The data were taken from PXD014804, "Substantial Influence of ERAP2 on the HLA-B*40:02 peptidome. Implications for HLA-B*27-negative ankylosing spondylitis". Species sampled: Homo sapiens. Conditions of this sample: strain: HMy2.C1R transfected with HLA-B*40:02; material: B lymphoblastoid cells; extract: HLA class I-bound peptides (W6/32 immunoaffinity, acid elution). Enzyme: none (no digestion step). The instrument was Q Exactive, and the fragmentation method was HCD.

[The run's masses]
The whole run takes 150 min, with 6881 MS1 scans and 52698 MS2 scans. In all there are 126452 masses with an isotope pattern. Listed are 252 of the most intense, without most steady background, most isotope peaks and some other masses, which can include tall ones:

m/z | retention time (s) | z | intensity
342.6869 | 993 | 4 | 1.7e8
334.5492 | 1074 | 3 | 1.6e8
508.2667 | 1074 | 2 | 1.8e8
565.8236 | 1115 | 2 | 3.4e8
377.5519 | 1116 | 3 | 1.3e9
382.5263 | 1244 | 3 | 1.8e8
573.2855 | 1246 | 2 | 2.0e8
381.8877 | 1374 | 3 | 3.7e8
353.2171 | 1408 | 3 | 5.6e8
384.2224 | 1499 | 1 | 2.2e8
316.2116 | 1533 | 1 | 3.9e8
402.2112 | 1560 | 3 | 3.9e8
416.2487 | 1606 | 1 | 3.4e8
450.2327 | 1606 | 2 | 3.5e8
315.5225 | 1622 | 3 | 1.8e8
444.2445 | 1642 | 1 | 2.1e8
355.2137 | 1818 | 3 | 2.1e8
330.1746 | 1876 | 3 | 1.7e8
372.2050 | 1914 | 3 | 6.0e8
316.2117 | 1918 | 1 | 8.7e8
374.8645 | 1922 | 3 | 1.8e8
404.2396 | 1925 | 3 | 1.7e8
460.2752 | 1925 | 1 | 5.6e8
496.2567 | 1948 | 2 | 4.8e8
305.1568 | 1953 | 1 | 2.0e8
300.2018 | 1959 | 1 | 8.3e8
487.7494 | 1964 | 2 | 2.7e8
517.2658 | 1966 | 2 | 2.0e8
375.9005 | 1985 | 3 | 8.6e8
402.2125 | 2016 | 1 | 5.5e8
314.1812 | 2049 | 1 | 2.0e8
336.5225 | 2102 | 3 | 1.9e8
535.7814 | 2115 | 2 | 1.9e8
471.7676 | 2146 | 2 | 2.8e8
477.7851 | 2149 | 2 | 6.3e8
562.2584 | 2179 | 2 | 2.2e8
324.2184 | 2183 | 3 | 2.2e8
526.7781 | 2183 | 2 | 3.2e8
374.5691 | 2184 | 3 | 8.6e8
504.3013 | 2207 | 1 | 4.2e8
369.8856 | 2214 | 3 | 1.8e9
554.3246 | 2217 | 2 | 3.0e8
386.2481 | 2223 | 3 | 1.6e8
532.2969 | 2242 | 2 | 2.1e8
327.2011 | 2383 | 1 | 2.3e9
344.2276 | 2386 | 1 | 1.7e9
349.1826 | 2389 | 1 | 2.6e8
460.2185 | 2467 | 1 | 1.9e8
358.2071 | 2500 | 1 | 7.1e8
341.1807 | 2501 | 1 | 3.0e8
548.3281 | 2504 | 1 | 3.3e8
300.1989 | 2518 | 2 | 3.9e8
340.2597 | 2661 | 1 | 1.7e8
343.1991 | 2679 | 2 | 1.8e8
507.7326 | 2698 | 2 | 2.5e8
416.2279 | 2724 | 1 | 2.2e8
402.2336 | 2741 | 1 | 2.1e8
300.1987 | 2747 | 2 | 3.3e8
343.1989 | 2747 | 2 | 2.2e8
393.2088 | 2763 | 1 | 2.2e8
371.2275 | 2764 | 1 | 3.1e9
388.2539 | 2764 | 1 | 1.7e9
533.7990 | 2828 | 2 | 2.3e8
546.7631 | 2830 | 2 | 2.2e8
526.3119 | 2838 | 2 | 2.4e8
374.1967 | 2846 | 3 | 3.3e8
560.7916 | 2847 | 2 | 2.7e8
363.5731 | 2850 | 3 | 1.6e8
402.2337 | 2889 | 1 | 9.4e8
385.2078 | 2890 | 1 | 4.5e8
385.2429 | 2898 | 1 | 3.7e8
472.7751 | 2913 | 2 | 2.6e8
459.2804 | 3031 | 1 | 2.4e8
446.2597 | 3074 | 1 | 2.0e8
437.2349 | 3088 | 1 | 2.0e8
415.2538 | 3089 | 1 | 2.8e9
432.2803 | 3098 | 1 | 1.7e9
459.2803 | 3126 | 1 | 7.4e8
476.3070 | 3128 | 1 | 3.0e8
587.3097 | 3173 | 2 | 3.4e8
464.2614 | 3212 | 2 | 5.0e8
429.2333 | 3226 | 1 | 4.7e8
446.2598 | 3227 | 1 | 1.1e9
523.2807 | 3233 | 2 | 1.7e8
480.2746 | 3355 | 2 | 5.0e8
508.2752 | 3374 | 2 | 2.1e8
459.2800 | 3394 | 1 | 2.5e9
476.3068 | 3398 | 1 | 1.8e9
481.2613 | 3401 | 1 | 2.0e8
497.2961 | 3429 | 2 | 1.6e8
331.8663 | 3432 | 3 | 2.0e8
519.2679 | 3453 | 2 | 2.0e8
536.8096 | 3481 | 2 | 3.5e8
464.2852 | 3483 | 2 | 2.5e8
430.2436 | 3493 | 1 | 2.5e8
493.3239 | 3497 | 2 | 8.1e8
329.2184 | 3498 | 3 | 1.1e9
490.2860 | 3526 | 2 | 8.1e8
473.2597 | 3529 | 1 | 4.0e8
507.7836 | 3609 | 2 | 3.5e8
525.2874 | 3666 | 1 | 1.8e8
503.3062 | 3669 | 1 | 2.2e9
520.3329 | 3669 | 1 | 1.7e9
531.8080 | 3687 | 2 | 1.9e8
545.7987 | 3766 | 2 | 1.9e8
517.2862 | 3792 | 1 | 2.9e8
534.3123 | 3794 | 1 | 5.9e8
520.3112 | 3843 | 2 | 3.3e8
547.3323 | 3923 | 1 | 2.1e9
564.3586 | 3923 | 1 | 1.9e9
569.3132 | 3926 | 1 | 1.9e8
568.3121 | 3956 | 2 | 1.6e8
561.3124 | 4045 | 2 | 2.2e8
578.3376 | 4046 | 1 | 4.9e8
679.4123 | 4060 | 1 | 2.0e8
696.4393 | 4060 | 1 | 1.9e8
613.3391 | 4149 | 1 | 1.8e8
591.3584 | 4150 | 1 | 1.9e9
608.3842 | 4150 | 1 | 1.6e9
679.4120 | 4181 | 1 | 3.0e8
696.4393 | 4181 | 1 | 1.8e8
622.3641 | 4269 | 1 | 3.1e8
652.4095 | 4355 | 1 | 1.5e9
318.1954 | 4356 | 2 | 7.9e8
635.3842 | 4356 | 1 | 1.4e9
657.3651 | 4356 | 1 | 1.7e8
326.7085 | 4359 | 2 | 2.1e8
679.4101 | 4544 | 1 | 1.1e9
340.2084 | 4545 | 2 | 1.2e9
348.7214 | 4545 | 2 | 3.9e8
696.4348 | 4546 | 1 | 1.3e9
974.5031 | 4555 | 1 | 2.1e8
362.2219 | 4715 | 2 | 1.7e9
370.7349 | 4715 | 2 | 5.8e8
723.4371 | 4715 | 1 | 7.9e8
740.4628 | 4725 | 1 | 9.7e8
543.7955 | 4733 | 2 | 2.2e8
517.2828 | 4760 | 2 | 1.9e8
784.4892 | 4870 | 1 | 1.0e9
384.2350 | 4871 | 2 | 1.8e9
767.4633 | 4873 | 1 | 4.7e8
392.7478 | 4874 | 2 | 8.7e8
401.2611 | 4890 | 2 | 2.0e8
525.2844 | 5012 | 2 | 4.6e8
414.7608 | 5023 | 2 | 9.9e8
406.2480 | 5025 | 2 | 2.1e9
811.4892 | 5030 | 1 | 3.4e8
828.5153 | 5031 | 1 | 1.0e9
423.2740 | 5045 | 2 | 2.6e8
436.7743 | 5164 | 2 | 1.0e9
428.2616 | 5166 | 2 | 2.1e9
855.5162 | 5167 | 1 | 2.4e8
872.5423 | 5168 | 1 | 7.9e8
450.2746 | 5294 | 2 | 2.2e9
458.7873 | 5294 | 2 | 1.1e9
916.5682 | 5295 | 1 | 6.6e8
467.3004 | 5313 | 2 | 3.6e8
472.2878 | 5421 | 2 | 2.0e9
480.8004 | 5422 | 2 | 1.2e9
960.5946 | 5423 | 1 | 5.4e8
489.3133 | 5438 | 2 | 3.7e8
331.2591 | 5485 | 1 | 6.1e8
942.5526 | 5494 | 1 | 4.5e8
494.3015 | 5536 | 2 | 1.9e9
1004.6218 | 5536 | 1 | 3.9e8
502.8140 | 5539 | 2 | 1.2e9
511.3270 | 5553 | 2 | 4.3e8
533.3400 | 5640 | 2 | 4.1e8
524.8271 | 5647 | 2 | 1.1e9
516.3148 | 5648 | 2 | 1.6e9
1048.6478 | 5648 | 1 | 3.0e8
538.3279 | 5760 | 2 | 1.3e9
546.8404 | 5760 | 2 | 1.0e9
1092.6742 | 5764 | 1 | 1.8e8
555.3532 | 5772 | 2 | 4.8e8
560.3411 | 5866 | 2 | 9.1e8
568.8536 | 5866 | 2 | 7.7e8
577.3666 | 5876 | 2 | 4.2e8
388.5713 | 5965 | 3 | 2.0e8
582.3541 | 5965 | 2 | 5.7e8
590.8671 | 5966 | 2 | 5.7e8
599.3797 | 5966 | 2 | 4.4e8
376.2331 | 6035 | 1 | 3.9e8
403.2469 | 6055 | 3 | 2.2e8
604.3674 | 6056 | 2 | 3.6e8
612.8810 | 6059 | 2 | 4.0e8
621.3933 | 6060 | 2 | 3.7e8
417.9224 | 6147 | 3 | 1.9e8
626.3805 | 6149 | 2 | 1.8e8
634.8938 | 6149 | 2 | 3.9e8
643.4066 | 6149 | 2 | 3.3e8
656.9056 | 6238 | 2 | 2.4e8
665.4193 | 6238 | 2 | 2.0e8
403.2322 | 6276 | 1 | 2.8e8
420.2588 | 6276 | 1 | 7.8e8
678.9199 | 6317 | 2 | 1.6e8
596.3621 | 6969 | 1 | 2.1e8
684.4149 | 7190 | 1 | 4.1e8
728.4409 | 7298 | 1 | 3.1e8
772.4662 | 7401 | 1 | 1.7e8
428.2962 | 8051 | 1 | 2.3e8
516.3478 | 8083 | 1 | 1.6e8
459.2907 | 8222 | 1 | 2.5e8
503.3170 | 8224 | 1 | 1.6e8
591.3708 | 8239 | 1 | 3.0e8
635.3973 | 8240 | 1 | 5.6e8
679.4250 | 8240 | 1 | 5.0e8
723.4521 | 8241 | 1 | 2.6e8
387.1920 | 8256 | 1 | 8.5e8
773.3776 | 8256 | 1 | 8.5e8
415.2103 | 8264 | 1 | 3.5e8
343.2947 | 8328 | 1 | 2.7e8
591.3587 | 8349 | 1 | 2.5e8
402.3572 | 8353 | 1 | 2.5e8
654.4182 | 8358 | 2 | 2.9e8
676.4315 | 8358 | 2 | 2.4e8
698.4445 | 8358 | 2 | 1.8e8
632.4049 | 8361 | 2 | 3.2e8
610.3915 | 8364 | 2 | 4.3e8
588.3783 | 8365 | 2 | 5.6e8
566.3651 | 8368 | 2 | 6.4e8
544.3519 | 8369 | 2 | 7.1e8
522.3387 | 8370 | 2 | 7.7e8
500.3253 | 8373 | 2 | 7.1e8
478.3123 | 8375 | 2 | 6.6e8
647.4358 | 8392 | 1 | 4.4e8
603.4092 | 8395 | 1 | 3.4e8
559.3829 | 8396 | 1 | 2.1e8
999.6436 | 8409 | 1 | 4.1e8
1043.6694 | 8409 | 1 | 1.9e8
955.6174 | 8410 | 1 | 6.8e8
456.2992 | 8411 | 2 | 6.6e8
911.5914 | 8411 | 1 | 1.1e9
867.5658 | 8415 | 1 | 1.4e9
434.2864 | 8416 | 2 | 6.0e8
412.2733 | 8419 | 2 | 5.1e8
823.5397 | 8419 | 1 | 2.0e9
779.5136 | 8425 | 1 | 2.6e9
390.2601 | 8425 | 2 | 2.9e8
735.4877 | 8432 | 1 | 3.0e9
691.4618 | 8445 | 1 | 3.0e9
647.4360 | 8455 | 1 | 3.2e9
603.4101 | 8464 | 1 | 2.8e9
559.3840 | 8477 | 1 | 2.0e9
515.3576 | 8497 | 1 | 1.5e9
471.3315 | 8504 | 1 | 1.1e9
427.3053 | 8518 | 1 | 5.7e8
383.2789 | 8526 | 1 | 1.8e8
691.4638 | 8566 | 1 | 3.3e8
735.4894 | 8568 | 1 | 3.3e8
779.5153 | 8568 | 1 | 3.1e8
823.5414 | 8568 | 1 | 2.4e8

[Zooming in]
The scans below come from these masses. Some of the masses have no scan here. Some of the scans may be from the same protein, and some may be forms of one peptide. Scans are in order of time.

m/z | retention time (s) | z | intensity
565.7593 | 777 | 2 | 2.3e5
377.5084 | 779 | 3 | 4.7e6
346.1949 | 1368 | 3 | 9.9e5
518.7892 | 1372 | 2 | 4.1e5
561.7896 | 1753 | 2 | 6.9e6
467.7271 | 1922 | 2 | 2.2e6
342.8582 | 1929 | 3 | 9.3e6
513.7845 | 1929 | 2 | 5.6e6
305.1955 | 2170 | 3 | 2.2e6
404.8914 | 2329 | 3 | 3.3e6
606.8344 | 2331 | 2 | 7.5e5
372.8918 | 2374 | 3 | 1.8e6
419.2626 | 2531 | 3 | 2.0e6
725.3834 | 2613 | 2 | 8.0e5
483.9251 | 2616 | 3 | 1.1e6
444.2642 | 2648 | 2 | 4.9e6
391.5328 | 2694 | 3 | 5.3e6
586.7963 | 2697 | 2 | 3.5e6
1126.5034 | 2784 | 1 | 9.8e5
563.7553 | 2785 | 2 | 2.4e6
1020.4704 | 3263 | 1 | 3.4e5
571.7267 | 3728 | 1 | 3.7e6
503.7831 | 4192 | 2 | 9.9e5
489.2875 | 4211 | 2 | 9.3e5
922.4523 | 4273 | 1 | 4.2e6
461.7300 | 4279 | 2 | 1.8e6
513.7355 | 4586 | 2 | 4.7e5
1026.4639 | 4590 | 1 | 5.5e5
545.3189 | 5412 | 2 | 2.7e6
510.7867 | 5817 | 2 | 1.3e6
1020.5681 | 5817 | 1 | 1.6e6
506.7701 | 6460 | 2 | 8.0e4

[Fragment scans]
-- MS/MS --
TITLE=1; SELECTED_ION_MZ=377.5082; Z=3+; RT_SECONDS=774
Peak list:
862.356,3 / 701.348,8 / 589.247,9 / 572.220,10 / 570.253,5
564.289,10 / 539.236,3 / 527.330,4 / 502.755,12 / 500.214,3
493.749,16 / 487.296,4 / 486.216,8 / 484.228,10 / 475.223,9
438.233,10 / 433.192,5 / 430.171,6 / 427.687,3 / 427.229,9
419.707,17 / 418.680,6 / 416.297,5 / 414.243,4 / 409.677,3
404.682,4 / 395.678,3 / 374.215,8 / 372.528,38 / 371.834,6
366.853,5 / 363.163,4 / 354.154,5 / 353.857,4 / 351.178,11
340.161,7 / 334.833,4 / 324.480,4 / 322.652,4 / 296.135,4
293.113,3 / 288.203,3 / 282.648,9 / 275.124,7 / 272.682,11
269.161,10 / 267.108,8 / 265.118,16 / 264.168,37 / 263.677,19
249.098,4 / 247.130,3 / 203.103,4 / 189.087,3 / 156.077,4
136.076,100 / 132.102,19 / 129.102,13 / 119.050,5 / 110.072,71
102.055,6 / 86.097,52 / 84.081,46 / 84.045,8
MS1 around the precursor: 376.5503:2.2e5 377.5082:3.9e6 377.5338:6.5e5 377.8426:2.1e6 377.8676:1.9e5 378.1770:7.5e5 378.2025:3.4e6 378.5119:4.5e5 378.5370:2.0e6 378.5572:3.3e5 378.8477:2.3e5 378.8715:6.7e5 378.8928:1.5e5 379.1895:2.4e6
Sequence: YEHHHSAHL
ID confidence: 99%
Ion assignments: 132.102 y1, 269.161 y2, 427.229 y4, 564.289 y5, 282.648 y5^2, 701.348 y6, 351.178 y6^2, 419.707 y7^2, 484.228 y8^2, 293.113 b2, 430.171 b3, 862.356 b7, 500.214 b8^2, 475.223 y8-18^2, 265.118 a2, 371.834 p-17^3, 247.130 internal-HH-28, 249.098 internal-EH-18, 267.108 internal-EH, 275.124 internal-HH, 296.135 internal-HSA, 433.192 internal-HHSA, 84.045 E-18 immonium, 86.097 L/I immonium, 102.055 E immonium, 110.072 H immonium, 136.076 Y immonium

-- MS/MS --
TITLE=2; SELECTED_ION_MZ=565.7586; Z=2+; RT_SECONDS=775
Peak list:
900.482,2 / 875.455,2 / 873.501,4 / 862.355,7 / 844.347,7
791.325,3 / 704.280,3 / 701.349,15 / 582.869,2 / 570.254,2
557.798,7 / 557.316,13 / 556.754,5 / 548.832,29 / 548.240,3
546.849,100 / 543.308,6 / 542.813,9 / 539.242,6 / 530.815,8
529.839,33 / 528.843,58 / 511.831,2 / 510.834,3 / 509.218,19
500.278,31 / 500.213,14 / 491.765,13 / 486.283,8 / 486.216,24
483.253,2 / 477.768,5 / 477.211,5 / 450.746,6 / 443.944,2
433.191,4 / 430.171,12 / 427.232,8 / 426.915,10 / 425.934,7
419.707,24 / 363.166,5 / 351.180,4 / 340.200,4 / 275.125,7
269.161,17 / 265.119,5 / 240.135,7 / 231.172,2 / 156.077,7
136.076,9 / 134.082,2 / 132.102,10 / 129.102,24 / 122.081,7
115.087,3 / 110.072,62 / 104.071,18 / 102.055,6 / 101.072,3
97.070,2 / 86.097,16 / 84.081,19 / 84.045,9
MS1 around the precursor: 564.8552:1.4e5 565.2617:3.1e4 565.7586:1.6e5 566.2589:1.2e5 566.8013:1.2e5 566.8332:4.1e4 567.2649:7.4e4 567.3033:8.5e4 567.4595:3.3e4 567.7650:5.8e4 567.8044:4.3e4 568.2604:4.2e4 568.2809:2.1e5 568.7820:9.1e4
Same neutral mass as scan 1, at another charge and at about the same time. Recurring here: scan 1's b7, b8^2, y1, y2, y4, y6, y6^2 and y7^2.
Sequence: YEHHHSAHL
ID confidence: 99%
Ion assignments: 132.102 y1, 269.161 y2, 340.200 y3, 427.232 y4, 701.349 y6, 351.180 y6^2, 419.707 y7^2, 430.171 b3, 704.280 b5, 791.325 b6, 862.355 b7, 500.213 b8^2, 844.347 b7-18, 265.119 a2, 556.754 p-18^2, 84.045 E-18 immonium, 86.097 L/I immonium, 102.055 E immonium, 110.072 H immonium, 136.076 Y immonium

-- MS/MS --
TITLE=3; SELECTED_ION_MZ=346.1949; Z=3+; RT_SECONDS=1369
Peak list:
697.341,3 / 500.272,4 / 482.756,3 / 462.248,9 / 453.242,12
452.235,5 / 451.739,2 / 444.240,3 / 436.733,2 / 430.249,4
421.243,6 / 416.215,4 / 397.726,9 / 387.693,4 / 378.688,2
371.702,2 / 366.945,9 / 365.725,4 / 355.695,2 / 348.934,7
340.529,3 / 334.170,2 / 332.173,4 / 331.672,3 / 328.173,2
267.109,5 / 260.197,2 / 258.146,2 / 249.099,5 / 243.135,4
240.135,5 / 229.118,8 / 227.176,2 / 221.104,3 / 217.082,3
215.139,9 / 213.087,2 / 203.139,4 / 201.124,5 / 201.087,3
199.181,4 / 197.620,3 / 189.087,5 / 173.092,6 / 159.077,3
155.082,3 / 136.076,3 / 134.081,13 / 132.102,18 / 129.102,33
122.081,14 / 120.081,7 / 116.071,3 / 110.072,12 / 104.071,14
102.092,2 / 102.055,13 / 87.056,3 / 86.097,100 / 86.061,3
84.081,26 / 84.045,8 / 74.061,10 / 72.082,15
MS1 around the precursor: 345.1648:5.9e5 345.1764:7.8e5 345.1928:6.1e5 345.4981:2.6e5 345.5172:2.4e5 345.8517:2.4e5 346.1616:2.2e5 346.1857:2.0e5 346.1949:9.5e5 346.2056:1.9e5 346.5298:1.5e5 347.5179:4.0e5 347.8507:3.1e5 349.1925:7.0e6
Sequence: LETSKM(ox)KAL
ID confidence: 90%
Ion assignments: 132.102 y1, 203.139 y2, 397.726 y7^2, 462.248 y8^2, 243.135 b2, 453.242 b8^2, 365.725 y7-64^2, 430.249 y8-64^2, 444.240 b8-18^2, 215.139 a2, 74.061 T immonium, 84.045 E-18 immonium, 84.081 K-17 immonium, 86.097 L/I immonium, 102.055 E immonium

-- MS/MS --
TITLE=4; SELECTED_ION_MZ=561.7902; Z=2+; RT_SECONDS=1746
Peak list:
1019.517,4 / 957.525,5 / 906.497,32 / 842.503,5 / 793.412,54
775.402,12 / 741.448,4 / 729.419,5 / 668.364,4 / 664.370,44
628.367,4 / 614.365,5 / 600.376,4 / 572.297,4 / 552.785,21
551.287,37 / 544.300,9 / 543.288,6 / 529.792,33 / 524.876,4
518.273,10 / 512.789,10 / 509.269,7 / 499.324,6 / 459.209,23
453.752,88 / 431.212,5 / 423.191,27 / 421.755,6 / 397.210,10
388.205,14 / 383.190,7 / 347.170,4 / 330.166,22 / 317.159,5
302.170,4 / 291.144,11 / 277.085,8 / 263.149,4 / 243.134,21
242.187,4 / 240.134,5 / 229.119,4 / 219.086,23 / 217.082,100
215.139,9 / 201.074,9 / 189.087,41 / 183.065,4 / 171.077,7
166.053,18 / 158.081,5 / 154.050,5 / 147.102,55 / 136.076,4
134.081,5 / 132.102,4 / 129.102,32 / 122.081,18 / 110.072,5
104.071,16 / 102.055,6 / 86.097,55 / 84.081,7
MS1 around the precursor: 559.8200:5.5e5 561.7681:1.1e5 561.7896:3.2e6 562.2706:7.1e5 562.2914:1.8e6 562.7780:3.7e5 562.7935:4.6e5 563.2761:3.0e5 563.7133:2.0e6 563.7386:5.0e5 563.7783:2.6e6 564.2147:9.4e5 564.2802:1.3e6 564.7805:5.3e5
Sequence: SELEIKKEM(ox)
ID confidence: 75%
Ion assignments: 166.053 y1, 423.191 y3, 551.287 y4, 664.370 y5, 793.412 y6, 397.210 y6^2, 906.497 y7, 453.752 y7^2, 518.273 y8^2, 217.082 b2, 330.166 b3, 459.209 b4, 572.297 b5, 957.525 b8, 277.085 y2-18, 600.376 y5-64, 729.419 y6-64, 775.402 y6-18, 388.205 y6-18^2, 842.503 y7-64, 421.755 y7-64^2, 509.269 y8-18^2, 189.087 a2, 302.170 a3, 431.212 a4, 544.300 a5, 529.792 p-64^2, 552.785 p-18^2, 215.139 internal-EL-28, 242.187 internal-IK, 243.134 internal-EL, 499.324 internal-EIKK, 84.081 K-17 immonium, 86.097 L/I immonium, 102.055 E immonium

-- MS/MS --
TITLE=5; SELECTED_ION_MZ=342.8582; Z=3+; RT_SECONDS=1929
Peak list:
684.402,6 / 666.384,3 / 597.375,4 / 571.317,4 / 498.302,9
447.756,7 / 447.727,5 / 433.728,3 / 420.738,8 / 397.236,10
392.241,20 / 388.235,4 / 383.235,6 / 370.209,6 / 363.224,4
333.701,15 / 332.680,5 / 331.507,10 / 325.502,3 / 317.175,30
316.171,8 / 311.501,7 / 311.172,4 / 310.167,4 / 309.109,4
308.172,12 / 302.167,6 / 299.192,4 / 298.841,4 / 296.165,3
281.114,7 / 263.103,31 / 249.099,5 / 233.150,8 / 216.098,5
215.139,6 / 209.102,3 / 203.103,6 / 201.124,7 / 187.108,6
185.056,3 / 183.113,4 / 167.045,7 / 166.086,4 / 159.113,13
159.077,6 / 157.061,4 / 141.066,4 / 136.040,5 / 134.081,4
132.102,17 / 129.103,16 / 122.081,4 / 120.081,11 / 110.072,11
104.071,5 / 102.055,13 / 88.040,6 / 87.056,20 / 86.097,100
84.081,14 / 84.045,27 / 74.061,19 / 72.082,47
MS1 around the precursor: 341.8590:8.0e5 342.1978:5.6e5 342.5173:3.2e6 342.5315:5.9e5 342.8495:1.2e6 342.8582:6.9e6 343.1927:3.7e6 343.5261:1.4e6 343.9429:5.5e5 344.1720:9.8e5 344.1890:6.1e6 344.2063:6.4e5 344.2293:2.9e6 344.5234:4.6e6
Sequence: NEVSVKHTL
ID confidence: 99%
Ion assignments: 132.102 y1, 233.150 y2, 370.209 y3, 498.302 y4, 597.375 y5, 299.192 y5^2, 684.402 y6, 392.241 y7^2, 215.139 y2-18, 666.384 y6-18, 333.701 y6-18^2, 383.235 y7-18^2, 447.756 y8-18^2, 87.056 a1, 216.098 a2, 159.113 internal-VS-28, 187.108 internal-VS, 72.082 V immonium, 74.061 T immonium, 84.045 E-18 immonium, 84.081 K-17 immonium, 86.097 L/I immonium, 102.055 E immonium, 110.072 H immonium

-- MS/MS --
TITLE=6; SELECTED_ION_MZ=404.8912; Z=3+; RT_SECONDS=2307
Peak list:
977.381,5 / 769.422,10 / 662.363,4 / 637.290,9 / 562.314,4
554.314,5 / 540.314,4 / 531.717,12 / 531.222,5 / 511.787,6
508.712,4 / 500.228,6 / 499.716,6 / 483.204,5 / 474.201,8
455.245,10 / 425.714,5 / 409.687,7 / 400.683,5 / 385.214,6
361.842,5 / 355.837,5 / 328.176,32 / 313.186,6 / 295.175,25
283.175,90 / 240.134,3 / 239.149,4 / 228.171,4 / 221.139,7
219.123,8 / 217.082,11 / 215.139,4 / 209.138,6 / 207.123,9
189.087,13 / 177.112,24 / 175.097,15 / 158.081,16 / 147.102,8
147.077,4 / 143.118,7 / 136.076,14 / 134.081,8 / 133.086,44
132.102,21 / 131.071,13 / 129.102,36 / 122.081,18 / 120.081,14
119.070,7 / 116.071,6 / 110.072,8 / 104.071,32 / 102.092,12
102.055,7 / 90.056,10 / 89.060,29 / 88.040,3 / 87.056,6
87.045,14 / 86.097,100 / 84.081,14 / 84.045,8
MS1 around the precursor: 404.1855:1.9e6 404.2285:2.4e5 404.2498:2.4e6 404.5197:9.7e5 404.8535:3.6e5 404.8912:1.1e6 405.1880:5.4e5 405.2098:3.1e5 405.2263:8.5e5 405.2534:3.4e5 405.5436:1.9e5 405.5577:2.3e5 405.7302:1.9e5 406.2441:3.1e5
Sequence: SEVKPPRDITA
ID confidence: 95%
Ion assignments: 90.056 y1, 769.422 y7, 385.214 y7^2, 217.082 b2, 455.245 b8^2, 511.787 b9^2, 562.314 b10^2, 328.176 y6-17^2, 554.314 y10-18^2, 189.087 a2, 84.045 E-18 immonium, 84.081 K-17 immonium, 86.097 L/I immonium, 88.040 D immonium, 102.055 E immonium

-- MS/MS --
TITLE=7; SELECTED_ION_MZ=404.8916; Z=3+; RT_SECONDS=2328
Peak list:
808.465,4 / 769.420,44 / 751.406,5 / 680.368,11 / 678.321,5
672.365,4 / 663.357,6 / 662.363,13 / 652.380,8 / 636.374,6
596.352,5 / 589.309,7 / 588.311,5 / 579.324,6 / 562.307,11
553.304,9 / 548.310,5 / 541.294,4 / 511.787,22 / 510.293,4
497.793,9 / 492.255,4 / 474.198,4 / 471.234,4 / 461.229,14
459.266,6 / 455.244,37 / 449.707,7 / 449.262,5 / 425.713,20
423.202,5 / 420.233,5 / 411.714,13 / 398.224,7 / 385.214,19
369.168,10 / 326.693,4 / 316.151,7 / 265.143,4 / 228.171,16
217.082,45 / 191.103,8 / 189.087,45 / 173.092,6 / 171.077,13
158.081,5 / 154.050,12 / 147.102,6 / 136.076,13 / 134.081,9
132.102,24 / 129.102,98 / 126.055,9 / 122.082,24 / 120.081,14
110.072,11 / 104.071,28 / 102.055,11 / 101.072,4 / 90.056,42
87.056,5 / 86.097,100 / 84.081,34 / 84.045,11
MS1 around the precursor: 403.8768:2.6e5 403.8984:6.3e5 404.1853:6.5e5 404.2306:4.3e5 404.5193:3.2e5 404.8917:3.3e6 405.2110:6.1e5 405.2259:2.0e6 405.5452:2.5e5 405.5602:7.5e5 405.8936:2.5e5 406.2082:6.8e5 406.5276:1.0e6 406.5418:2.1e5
Same precursor as scan 6 and at about the same time. Recurring here: scan 6's b2, b8^2, b9^2, b10^2, y1, y7 and y7^2.
Sequence: SEVKPPRDITA
ID confidence: 99%
Ion assignments: 90.056 y1, 191.103 y2, 672.365 y6, 769.420 y7, 385.214 y7^2, 449.262 y8^2, 217.082 b2, 316.151 b3, 541.294 b5, 455.244 b8^2, 511.787 b9^2, 562.307 b10^2, 173.092 y2-18, 751.406 y7-18, 553.304 b10-18^2, 189.087 a2, 228.171 internal-VK, 579.324 internal-PPRDI, 680.368 internal-PPRDIT, 84.045 E-18 immonium, 84.081 K-17 immonium, 86.097 L/I immonium, 102.055 E immonium

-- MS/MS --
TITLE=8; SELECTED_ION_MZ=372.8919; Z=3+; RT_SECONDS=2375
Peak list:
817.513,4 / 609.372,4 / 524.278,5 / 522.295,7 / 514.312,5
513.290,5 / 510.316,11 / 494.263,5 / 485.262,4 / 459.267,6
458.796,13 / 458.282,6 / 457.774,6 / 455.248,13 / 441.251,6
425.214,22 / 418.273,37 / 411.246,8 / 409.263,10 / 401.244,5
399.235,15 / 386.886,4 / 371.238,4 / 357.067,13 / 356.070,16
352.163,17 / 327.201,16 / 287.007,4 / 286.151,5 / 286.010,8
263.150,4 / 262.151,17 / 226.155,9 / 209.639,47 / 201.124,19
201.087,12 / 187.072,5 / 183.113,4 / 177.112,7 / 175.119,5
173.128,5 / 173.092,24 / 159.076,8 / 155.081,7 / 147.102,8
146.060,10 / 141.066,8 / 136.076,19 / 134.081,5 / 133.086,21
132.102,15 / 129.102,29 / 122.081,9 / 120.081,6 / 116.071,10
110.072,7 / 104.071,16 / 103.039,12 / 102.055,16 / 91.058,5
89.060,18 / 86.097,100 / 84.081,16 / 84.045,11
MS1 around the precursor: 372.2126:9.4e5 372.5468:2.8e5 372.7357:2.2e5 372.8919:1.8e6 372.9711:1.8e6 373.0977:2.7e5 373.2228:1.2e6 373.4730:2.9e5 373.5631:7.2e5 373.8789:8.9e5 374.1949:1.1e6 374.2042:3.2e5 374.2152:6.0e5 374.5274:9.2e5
Sequence: AEVTNIKKTL
ID confidence: 90%
Ion assignments: 132.102 y1, 817.513 y7, 409.263 y7^2, 458.796 y8^2, 201.087 b2, 514.312 y9-18^2, 173.092 a2, 84.045 E-18 immonium, 84.081 K-17 immonium, 86.097 L/I immonium, 102.055 E immonium
Likely also present: REIPIVHRV, charge 3, m/z 373.56; its peaks: 286.151 b2, 399.235 b3, 411.246 y3, 510.316 y4, 609.372 b5

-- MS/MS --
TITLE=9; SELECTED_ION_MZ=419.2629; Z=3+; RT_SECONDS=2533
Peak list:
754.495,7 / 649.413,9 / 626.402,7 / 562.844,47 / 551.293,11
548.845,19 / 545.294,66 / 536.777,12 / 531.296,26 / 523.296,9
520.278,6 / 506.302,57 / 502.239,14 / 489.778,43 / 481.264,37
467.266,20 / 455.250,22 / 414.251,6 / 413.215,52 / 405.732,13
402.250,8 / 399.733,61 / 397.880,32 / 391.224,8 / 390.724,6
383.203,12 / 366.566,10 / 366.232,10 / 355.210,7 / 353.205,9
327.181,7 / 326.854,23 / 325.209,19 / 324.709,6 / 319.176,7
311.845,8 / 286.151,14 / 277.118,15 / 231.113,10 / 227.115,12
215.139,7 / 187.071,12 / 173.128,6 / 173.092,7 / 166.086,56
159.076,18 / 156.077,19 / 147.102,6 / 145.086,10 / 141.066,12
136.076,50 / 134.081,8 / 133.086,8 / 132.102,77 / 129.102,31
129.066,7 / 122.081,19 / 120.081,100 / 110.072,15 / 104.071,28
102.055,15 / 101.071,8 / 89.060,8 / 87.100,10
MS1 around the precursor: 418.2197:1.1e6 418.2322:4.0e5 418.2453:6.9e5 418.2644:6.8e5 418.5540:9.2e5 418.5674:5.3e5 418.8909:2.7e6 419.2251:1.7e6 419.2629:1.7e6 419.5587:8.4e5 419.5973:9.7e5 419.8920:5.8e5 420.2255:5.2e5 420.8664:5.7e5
Sequence: REKVIKGAEIL
ID confidence: 99%
Ion assignments: 132.102 y1, 286.151 b2, 414.251 b3, 626.402 b5, 754.495 b6, 506.302 b9^2, 562.844 b10^2, 102.055 E immonium

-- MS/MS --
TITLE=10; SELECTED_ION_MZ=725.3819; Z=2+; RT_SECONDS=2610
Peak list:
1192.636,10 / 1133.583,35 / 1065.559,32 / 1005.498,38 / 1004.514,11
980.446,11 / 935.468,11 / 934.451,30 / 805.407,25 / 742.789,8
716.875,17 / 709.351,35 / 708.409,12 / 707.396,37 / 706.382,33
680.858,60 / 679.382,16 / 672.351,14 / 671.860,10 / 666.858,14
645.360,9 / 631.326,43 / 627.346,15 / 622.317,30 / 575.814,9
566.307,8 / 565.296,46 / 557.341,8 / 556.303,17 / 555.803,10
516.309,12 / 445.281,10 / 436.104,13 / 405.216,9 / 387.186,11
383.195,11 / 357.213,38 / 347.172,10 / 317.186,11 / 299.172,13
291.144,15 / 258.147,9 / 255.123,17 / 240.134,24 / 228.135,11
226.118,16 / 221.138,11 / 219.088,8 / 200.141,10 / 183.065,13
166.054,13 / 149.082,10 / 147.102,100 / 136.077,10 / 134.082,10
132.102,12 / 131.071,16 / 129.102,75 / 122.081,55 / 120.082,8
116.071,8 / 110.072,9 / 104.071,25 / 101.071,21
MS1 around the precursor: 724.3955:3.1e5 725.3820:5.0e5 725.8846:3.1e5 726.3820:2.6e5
Sequence: KEFTEAVEAKQVA
ID confidence: 99%
Ion assignments: 317.186 y3, 445.281 y4, 516.309 y5, 645.360 y6, 1192.636 y11, 258.147 b2, 405.216 b3, 805.407 b7, 934.451 b8, 1005.498 b9, 1133.583 b10, 631.326 b11^2, 680.858 b12^2, 299.172 y3-18, 627.346 y6-18, 240.134 b2-18, 622.317 b11-18^2, 671.860 b12-18^2, 672.351 b12-17^2, 716.875 p-17^2, 101.071 Q immonium, 120.082 F immonium

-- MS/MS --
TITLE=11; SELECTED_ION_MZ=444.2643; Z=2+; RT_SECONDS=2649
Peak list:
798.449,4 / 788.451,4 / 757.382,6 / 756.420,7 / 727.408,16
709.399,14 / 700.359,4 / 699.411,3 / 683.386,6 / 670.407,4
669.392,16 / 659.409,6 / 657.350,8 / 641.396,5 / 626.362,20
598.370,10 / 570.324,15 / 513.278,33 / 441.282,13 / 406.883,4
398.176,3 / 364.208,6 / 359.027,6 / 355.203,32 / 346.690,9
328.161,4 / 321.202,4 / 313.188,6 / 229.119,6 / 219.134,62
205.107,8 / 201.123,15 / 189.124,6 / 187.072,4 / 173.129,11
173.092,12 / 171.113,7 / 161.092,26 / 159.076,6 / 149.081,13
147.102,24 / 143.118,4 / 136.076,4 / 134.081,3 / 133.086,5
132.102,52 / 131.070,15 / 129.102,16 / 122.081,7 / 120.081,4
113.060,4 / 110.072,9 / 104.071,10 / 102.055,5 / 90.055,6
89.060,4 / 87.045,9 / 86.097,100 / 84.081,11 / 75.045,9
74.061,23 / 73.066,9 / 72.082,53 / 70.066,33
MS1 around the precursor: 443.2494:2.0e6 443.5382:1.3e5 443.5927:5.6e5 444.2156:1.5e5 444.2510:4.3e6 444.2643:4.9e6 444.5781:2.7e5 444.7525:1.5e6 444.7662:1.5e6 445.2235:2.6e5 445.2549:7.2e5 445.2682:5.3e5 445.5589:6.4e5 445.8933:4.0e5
Sequence: VEKAAAVSL
ID confidence: 99%
Ion assignments: 132.102 y1, 219.134 y2, 659.409 y7, 788.451 y8, 229.119 b2, 570.324 b6, 669.392 b7, 756.420 b8, 641.396 y7-18, 321.202 y7-18^2, 201.123 a2, 313.188 internal-AAAV, 72.082 V immonium, 84.081 K-17 immonium, 86.097 L/I immonium, 102.055 E immonium
Likely also present: RELNITAA, charge 2, m/z 444.25; its peaks: 90.055 y1, 161.092 y2, 513.278 b4, 626.362 b5, 727.408 b6, 798.449 b7

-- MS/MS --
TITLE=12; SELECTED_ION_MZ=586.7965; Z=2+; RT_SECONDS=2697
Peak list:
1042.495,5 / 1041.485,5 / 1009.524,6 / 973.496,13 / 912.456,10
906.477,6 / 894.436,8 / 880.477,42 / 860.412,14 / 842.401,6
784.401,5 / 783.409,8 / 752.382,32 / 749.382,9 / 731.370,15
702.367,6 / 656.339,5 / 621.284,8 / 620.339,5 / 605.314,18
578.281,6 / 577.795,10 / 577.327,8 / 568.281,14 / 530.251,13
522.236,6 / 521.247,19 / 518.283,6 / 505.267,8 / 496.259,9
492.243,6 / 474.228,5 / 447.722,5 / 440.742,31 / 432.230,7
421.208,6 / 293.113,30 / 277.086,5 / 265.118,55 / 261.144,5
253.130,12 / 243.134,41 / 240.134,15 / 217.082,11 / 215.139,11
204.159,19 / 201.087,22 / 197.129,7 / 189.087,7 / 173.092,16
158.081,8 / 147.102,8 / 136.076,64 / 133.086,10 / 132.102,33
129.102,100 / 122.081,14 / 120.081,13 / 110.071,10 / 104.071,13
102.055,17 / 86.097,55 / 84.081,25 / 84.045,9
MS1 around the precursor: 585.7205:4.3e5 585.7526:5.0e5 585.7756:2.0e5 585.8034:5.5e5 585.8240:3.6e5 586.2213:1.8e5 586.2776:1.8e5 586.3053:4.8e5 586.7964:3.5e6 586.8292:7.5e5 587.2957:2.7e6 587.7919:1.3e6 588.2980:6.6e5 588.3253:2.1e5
Sequence: YEKFSKEEL
ID confidence: 99%
Ion assignments: 132.102 y1, 261.144 y2, 518.283 y4, 605.314 y5, 752.382 y6, 880.477 y7, 440.742 y7^2, 1009.524 y8, 505.267 y8^2, 293.113 b2, 421.208 b3, 568.281 b4, 783.409 b6, 912.456 b7, 1041.485 b8, 521.247 b8^2, 243.134 y2-18, 432.230 y7-17^2, 496.259 y8-18^2, 894.436 b7-18, 447.722 b7-18^2, 265.118 a2, 577.795 p-18^2, 578.281 p-17^2, 492.243 internal-EKFS, 84.045 E-18 immonium, 84.081 K-17 immonium, 86.097 L/I immonium, 102.055 E immonium, 120.081 F immonium, 136.076 Y immonium, 1042.495 b8 isotope
Likely also present: AELEGRQEEL, charge 2, m/z 587.29; its peaks: 201.087 b2, 656.339 b6, 731.370 y6, 860.412 y7, 973.496 y8

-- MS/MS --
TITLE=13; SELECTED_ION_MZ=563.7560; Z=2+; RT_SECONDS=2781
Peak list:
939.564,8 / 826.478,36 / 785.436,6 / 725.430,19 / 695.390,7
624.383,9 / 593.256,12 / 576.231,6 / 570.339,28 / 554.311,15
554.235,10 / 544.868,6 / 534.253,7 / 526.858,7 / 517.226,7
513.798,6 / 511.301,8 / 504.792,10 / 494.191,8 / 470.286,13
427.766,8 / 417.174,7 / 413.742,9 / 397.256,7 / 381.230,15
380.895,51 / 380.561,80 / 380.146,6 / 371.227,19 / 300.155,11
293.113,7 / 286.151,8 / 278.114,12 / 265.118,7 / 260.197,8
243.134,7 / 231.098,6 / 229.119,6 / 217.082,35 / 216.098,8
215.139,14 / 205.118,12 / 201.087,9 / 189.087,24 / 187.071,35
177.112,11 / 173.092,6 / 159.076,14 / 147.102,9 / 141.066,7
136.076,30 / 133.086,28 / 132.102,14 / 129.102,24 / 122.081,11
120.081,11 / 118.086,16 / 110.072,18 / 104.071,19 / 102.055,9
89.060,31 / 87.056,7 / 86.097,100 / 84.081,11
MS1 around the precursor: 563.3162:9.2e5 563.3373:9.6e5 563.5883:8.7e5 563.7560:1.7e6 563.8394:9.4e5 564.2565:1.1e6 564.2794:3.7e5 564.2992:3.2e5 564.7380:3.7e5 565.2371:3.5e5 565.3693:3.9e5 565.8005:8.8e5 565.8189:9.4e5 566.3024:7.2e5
Sequence: SEYNVTNNSV
ID confidence: 99%
Ion assignments: 118.086 y1, 205.118 y2, 534.253 y5, 217.082 b2, 380.146 b3, 494.191 b4, 593.256 b5, 517.226 y5-17, 576.231 b5-17, 189.087 a2, 87.056 N immonium, 102.055 E immonium, 136.076 Y immonium

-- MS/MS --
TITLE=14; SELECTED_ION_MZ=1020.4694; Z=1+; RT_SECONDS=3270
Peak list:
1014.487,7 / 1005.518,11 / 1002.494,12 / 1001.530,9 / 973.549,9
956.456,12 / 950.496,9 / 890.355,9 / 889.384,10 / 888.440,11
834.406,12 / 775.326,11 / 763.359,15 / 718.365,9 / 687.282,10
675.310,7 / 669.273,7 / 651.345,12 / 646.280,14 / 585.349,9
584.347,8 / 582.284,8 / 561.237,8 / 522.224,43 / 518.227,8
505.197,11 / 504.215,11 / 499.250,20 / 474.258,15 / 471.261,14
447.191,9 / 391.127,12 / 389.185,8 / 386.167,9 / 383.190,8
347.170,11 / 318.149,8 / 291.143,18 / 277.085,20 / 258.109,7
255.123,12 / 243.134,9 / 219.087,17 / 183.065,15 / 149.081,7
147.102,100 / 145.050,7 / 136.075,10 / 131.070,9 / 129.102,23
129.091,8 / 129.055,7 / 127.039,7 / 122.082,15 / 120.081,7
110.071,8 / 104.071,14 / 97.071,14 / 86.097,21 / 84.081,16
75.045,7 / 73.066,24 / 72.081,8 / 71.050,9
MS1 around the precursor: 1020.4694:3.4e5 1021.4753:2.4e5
Sequence: GEAAGIM(ox)ENI
ID confidence: 98%
Ion assignments: 522.224 y4, 763.359 y7, 834.406 y8, 258.109 b3, 386.167 b5, 499.250 b6, 646.280 b7, 775.326 b8, 889.384 b9, 504.215 y4-18, 675.310 y6-17, 582.284 b7-64, 318.149 internal-GIM(ox), 389.185 internal-AGIM(ox), 391.127 internal-M(ox)EN, 447.191 internal-GIM(ox)E, 86.097 L/I immonium

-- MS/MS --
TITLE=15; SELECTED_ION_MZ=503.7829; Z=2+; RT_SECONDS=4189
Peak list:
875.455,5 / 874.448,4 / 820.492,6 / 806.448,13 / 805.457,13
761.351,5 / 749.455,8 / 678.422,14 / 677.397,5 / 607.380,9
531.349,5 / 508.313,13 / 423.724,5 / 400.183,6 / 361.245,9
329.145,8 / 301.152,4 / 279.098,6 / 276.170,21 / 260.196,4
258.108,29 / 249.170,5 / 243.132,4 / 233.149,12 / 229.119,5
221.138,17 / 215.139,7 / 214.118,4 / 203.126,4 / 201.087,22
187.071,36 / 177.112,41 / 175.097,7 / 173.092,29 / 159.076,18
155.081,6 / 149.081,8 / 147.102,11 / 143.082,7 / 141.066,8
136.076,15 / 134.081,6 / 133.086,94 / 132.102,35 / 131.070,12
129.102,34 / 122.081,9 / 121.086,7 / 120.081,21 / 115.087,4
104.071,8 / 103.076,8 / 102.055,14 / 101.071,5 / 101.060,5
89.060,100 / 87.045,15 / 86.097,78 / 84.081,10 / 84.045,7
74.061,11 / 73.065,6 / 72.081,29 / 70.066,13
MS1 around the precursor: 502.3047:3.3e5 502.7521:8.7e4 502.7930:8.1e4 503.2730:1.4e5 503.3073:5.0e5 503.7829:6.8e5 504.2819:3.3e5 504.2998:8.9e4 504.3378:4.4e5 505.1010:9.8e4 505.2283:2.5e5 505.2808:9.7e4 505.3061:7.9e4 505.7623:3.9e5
Sequence: GEAAAVFKTL
ID confidence: 99%
Ion assignments: 132.102 y1, 233.149 y2, 361.245 y3, 508.313 y4, 607.380 y5, 678.422 y6, 749.455 y7, 820.492 y8, 187.071 b2, 258.108 b3, 329.145 b4, 400.183 b5, 875.455 b9, 215.139 y2-18, 159.076 a2, 301.152 a4, 214.118 internal-AAA, 72.081 V immonium, 74.061 T immonium, 84.045 E-18 immonium, 84.081 K-17 immonium, 86.097 L/I immonium, 102.055 E immonium, 120.081 F immonium

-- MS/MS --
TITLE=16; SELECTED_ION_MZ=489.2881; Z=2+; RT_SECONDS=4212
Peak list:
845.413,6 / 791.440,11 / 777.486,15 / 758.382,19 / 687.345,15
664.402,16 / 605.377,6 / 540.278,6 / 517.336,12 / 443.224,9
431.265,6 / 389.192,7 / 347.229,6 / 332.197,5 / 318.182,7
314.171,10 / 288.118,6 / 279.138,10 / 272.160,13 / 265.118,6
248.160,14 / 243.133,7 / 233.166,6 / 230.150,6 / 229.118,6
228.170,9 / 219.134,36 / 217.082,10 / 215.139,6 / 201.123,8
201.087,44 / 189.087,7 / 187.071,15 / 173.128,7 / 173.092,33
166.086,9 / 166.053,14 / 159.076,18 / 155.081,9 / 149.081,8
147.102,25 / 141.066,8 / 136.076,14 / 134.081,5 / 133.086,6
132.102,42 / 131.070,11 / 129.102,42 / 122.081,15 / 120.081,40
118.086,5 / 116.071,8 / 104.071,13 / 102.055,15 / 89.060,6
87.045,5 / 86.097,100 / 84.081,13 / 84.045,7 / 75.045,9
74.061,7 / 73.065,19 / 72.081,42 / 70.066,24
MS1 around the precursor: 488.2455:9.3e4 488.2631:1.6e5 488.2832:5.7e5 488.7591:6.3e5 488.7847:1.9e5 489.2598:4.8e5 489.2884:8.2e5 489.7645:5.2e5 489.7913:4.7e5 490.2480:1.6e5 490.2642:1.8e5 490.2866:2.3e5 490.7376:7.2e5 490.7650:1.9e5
Sequence: AELFAVVKT
ID confidence: 99%
Ion assignments: 248.160 y2, 347.229 y3, 517.336 y5, 664.402 y6, 777.486 y7, 201.087 b2, 314.171 b3, 102.055 y1-18, 230.150 y2-18, 215.139 y4-17^2, 443.224 b4-18, 173.092 a2, 318.182 internal-FAV, 332.197 internal-LFA, 431.265 internal-LFAV, 72.081 V immonium, 74.061 T immonium, 84.045 E-18 immonium, 84.081 K-17 immonium, 86.097 L/I immonium, 120.081 F immonium

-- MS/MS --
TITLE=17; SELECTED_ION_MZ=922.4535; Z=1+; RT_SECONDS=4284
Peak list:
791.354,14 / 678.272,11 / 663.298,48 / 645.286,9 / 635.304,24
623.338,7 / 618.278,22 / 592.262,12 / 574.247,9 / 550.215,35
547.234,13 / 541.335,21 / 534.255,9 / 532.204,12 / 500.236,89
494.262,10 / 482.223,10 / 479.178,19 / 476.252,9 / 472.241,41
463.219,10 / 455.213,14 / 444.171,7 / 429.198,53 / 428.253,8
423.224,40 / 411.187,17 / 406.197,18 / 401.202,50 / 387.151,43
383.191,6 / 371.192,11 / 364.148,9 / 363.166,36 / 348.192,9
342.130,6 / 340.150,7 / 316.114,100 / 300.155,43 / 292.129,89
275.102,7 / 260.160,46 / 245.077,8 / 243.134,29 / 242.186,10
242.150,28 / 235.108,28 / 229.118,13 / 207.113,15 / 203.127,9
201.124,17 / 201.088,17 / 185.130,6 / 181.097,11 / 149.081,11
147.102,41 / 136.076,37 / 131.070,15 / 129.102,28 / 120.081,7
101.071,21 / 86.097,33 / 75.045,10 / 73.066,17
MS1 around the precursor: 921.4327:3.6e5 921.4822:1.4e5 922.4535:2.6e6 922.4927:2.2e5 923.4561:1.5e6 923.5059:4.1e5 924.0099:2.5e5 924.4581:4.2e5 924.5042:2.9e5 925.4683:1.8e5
Sequence: AEDIAYQL
ID confidence: 90%
Runners-up: GEELAYQL, probability 5%
More than one sequence is compatible with the scan.
Ion assignments for the first candidate: 260.160 y2, 423.224 y3, 494.262 y4, 201.088 b2, 316.114 b3, 429.198 b4, 500.236 b5, 663.298 b6, 791.354 b7, 242.150 y2-18, 476.252 y4-18, 411.187 b4-18, 482.223 b5-18, 645.286 b6-18, 401.202 a4, 472.241 a5, 635.304 a6, 300.155 internal-DIA, 348.192 internal-IAY, 363.166 internal-AYQ, 463.219 internal-DIAY, 86.097 L/I immonium, 101.071 Q immonium, 136.076 Y immonium

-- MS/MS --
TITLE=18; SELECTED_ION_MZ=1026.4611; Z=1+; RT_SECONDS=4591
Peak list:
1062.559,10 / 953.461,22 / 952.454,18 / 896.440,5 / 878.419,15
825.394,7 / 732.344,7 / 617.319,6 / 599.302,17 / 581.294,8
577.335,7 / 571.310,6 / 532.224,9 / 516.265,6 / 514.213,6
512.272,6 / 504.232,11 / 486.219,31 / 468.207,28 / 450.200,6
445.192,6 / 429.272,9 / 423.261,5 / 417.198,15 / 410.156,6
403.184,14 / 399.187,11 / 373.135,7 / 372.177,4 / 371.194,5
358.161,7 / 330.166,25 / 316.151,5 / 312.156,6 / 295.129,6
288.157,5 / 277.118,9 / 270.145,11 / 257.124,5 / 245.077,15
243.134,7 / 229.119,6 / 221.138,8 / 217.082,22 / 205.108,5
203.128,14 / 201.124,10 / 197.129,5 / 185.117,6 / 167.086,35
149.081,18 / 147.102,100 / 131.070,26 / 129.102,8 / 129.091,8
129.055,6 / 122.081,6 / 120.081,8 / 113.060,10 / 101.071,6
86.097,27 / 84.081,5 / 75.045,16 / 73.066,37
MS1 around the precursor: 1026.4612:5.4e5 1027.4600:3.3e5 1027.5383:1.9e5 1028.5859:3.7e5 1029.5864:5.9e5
Sequence: SEISSIDEF
ID confidence: 99%
Ion assignments: 295.129 y2, 410.156 y3, 217.082 b2, 330.166 b3, 417.198 b4, 504.232 b5, 617.319 b6, 732.344 b7, 277.118 y2-18, 399.187 b4-18, 486.219 b5-18, 599.302 b6-18, 270.145 internal-ISS-18, 288.157 internal-ISS, 316.151 internal-SID, 358.161 internal-IDE, 403.184 internal-SSID, 445.192 internal-SIDE, 86.097 L/I immonium, 120.081 F immonium

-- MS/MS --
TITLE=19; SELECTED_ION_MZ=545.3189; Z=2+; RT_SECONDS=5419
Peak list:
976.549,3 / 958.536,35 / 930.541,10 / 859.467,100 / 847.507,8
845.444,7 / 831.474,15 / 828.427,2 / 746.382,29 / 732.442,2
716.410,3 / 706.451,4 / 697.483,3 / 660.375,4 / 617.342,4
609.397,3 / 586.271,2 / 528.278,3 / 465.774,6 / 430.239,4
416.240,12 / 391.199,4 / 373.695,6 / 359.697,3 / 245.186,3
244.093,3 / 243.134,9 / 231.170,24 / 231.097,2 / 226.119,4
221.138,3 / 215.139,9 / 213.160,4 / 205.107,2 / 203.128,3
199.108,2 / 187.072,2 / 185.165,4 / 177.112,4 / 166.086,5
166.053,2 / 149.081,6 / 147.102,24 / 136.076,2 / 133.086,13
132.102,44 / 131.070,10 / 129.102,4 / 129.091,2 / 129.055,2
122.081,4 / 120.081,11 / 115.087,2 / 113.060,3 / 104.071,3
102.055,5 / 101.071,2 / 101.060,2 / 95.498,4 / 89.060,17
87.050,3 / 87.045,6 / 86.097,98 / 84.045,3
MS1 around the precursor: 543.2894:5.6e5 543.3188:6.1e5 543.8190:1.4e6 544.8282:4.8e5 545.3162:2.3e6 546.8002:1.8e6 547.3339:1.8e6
Sequence: LEERFALVL
ID confidence: 60%
Runners-up: LEERFAIVL, probability 35%
The I/L forms fit the peaks equally well.
Ion assignments for the first candidate: 132.102 y1, 231.170 y2, 847.507 y7, 976.549 y8, 243.134 b2, 528.278 b4, 746.382 b6, 373.695 b6^2, 859.467 b7, 430.239 b7^2, 958.536 b8, 213.160 y2-18, 215.139 a2, 831.474 a7, 930.541 a8, 84.045 E-18 immonium, 86.097 L/I immonium, 102.055 E immonium, 120.081 F immonium

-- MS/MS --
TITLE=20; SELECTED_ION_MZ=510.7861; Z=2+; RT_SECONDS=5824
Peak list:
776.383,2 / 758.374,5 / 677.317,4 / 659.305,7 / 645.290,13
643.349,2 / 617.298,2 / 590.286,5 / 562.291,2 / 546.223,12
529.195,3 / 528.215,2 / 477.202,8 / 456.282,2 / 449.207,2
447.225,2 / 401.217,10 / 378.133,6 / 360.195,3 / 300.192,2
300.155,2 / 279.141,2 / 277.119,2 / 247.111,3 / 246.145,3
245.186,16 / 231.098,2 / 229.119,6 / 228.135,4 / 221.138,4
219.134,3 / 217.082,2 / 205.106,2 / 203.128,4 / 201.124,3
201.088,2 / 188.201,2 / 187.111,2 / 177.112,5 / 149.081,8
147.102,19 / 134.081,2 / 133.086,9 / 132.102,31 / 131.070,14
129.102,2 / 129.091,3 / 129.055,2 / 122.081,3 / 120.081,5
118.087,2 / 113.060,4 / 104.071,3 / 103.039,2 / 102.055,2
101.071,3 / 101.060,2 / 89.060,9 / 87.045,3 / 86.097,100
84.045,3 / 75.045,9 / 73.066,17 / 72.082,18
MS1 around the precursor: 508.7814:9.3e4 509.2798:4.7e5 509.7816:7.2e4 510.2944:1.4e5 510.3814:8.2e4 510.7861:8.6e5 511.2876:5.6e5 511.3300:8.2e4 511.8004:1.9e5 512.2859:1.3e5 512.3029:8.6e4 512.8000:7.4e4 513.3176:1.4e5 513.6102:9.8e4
Sequence: TEM(ox)VISVLL
ID confidence: 99%
Ion assignments: 132.102 y1, 245.186 y2, 231.098 b2, 378.133 b3, 477.202 b4, 590.286 b5, 677.317 b6, 776.383 b7, 659.305 b6-18, 758.374 b7-18, 449.207 a4, 562.291 a5, 201.124 internal-IS, 247.111 internal-M(ox)V, 300.192 internal-VIS, 360.195 internal-M(ox)VI, 447.225 internal-M(ox)VIS, 72.082 V immonium, 84.045 E-18 immonium, 86.097 L/I immonium, 102.055 E immonium

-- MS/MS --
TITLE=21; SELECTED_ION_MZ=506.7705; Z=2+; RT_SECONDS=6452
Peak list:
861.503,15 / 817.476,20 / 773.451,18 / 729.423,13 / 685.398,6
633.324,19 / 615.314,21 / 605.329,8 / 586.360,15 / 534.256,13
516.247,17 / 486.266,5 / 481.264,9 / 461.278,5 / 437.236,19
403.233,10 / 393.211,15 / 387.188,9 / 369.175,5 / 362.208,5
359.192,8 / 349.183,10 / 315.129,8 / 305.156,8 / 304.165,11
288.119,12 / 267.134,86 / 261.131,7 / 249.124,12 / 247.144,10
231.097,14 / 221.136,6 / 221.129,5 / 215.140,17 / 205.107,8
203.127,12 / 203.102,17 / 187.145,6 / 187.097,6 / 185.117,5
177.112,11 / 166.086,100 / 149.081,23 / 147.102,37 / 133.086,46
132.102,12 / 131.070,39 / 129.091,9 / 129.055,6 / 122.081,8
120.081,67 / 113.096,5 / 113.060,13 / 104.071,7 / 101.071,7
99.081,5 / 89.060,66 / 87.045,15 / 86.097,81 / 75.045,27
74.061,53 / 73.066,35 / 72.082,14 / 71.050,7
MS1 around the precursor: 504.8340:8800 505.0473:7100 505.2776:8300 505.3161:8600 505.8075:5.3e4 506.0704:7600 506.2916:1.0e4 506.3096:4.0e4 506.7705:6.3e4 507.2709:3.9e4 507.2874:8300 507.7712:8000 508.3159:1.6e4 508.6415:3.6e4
Sequence: TEGVFVITF
ID confidence: 99%
Ion assignments: 166.086 y1, 267.134 y2, 231.097 b2, 288.119 b3, 387.188 b4, 534.256 b5, 633.324 b6, 249.124 y2-18, 362.208 y3-18, 461.278 y4-18, 369.175 b4-18, 516.247 b5-18, 615.314 b6-18, 74.061 a1, 203.102 a2, 359.192 a4, 605.329 a6, 187.145 internal-IT-28, 215.140 internal-IT, 247.144 internal-VF, 304.165 internal-GVF, 403.233 internal-GVFV, 72.082 V immonium, 86.097 L/I immonium, 120.081 F immonium

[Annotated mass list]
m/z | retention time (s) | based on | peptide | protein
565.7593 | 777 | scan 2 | YEHHHSAHL | LSS
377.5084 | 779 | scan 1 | YEHHHSAHL | LSS
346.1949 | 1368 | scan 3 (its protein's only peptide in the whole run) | LETSKM(ox)KAL | MAGEE1 (rests on one peptide)
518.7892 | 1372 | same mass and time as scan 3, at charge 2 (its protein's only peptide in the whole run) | LETSKM(ox)KAL | MAGEE1 (rests on one peptide)
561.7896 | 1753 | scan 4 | SELEIKKEM(ox) (uncertain) | -
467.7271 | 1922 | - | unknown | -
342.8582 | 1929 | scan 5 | NEVSVKHTL | BBS7
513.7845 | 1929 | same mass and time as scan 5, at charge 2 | NEVSVKHTL | BBS7
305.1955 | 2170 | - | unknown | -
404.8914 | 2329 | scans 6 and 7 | SEVKPPRDITA | KDM1A
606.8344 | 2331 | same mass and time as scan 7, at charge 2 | SEVKPPRDITA | KDM1A
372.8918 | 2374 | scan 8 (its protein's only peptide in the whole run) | AEVTNIKKTL | COPS7B (rests on one peptide)
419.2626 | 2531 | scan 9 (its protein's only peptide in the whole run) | REKVIKGAEIL | PSMD6 (rests on one peptide)
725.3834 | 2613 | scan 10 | KEFTEAVEAKQVA | PHB1
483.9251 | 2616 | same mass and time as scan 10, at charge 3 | KEFTEAVEAKQVA | PHB1
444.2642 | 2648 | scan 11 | VEKAAAVSL | FMNL3 (or a close relative)
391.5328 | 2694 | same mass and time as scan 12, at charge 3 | YEKFSKEEL | CDC5L
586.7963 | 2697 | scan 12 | YEKFSKEEL | CDC5L
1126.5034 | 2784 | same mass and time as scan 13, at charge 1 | SEYNVTNNSV | CDC5L
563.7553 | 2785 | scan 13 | SEYNVTNNSV | CDC5L
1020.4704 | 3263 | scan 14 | GEAAGIM(ox)ENI | KDM1A
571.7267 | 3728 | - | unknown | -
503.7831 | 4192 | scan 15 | GEAAAVFKTL | BBS7
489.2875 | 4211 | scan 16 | AELFAVVKT | VPS28
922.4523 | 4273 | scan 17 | AEDIAYQL | PHB1
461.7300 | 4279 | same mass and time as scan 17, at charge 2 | AEDIAYQL | PHB1
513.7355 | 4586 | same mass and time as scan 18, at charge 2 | SEISSIDEF | VPS28
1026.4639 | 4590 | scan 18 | SEISSIDEF | VPS28
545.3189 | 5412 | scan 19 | LEERFALVL (I or L uncertain) | FMNL3 (or a close relative)
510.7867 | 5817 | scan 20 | TEM(ox)VISVLL | ANAPC5
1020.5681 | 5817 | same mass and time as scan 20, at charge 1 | TEM(ox)VISVLL | ANAPC5
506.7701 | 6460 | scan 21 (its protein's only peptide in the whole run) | TEGVFVITF | DIS3L (rests on one peptide)

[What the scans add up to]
- Scans 5 and 15: 2 peptides of BBSome complex member BBS7 (BBS7, Q8IWZ6). These scans cover residues 52-61 and 598-606 of its 715 residues.
- Scans 6, 7 and 14: 2 peptides of Lysine-specific histone demethylase 1A (KDM1A, O60341). These scans cover residues 466-476 and 709-718 of its 852 residues.
- Scans 10 and 17: 2 peptides of Prohibitin 1 (PHB1, P35232). These scans cover residues 177-189 and 244-251 of its 272 residues.
- Scans 11 and 19: 2 peptides of Formin-like protein 3 (FMNL3, Q8IVF7). These scans cover residues 34-42 and 833-841 of its 1028 residues. Each could also come from a close relative.
- Scans 12 and 13: 2 peptides of Cell division cycle 5-like protein (CDC5L, Q99459). These scans cover residues 339-348 and 621-629 of its 802 residues.
- Scans 16 and 18: 2 peptides of Vacuolar protein sorting-associated protein 28 homolog (VPS28, Q9UK41). These scans cover residues 40-48 and 87-95 of its 221 residues.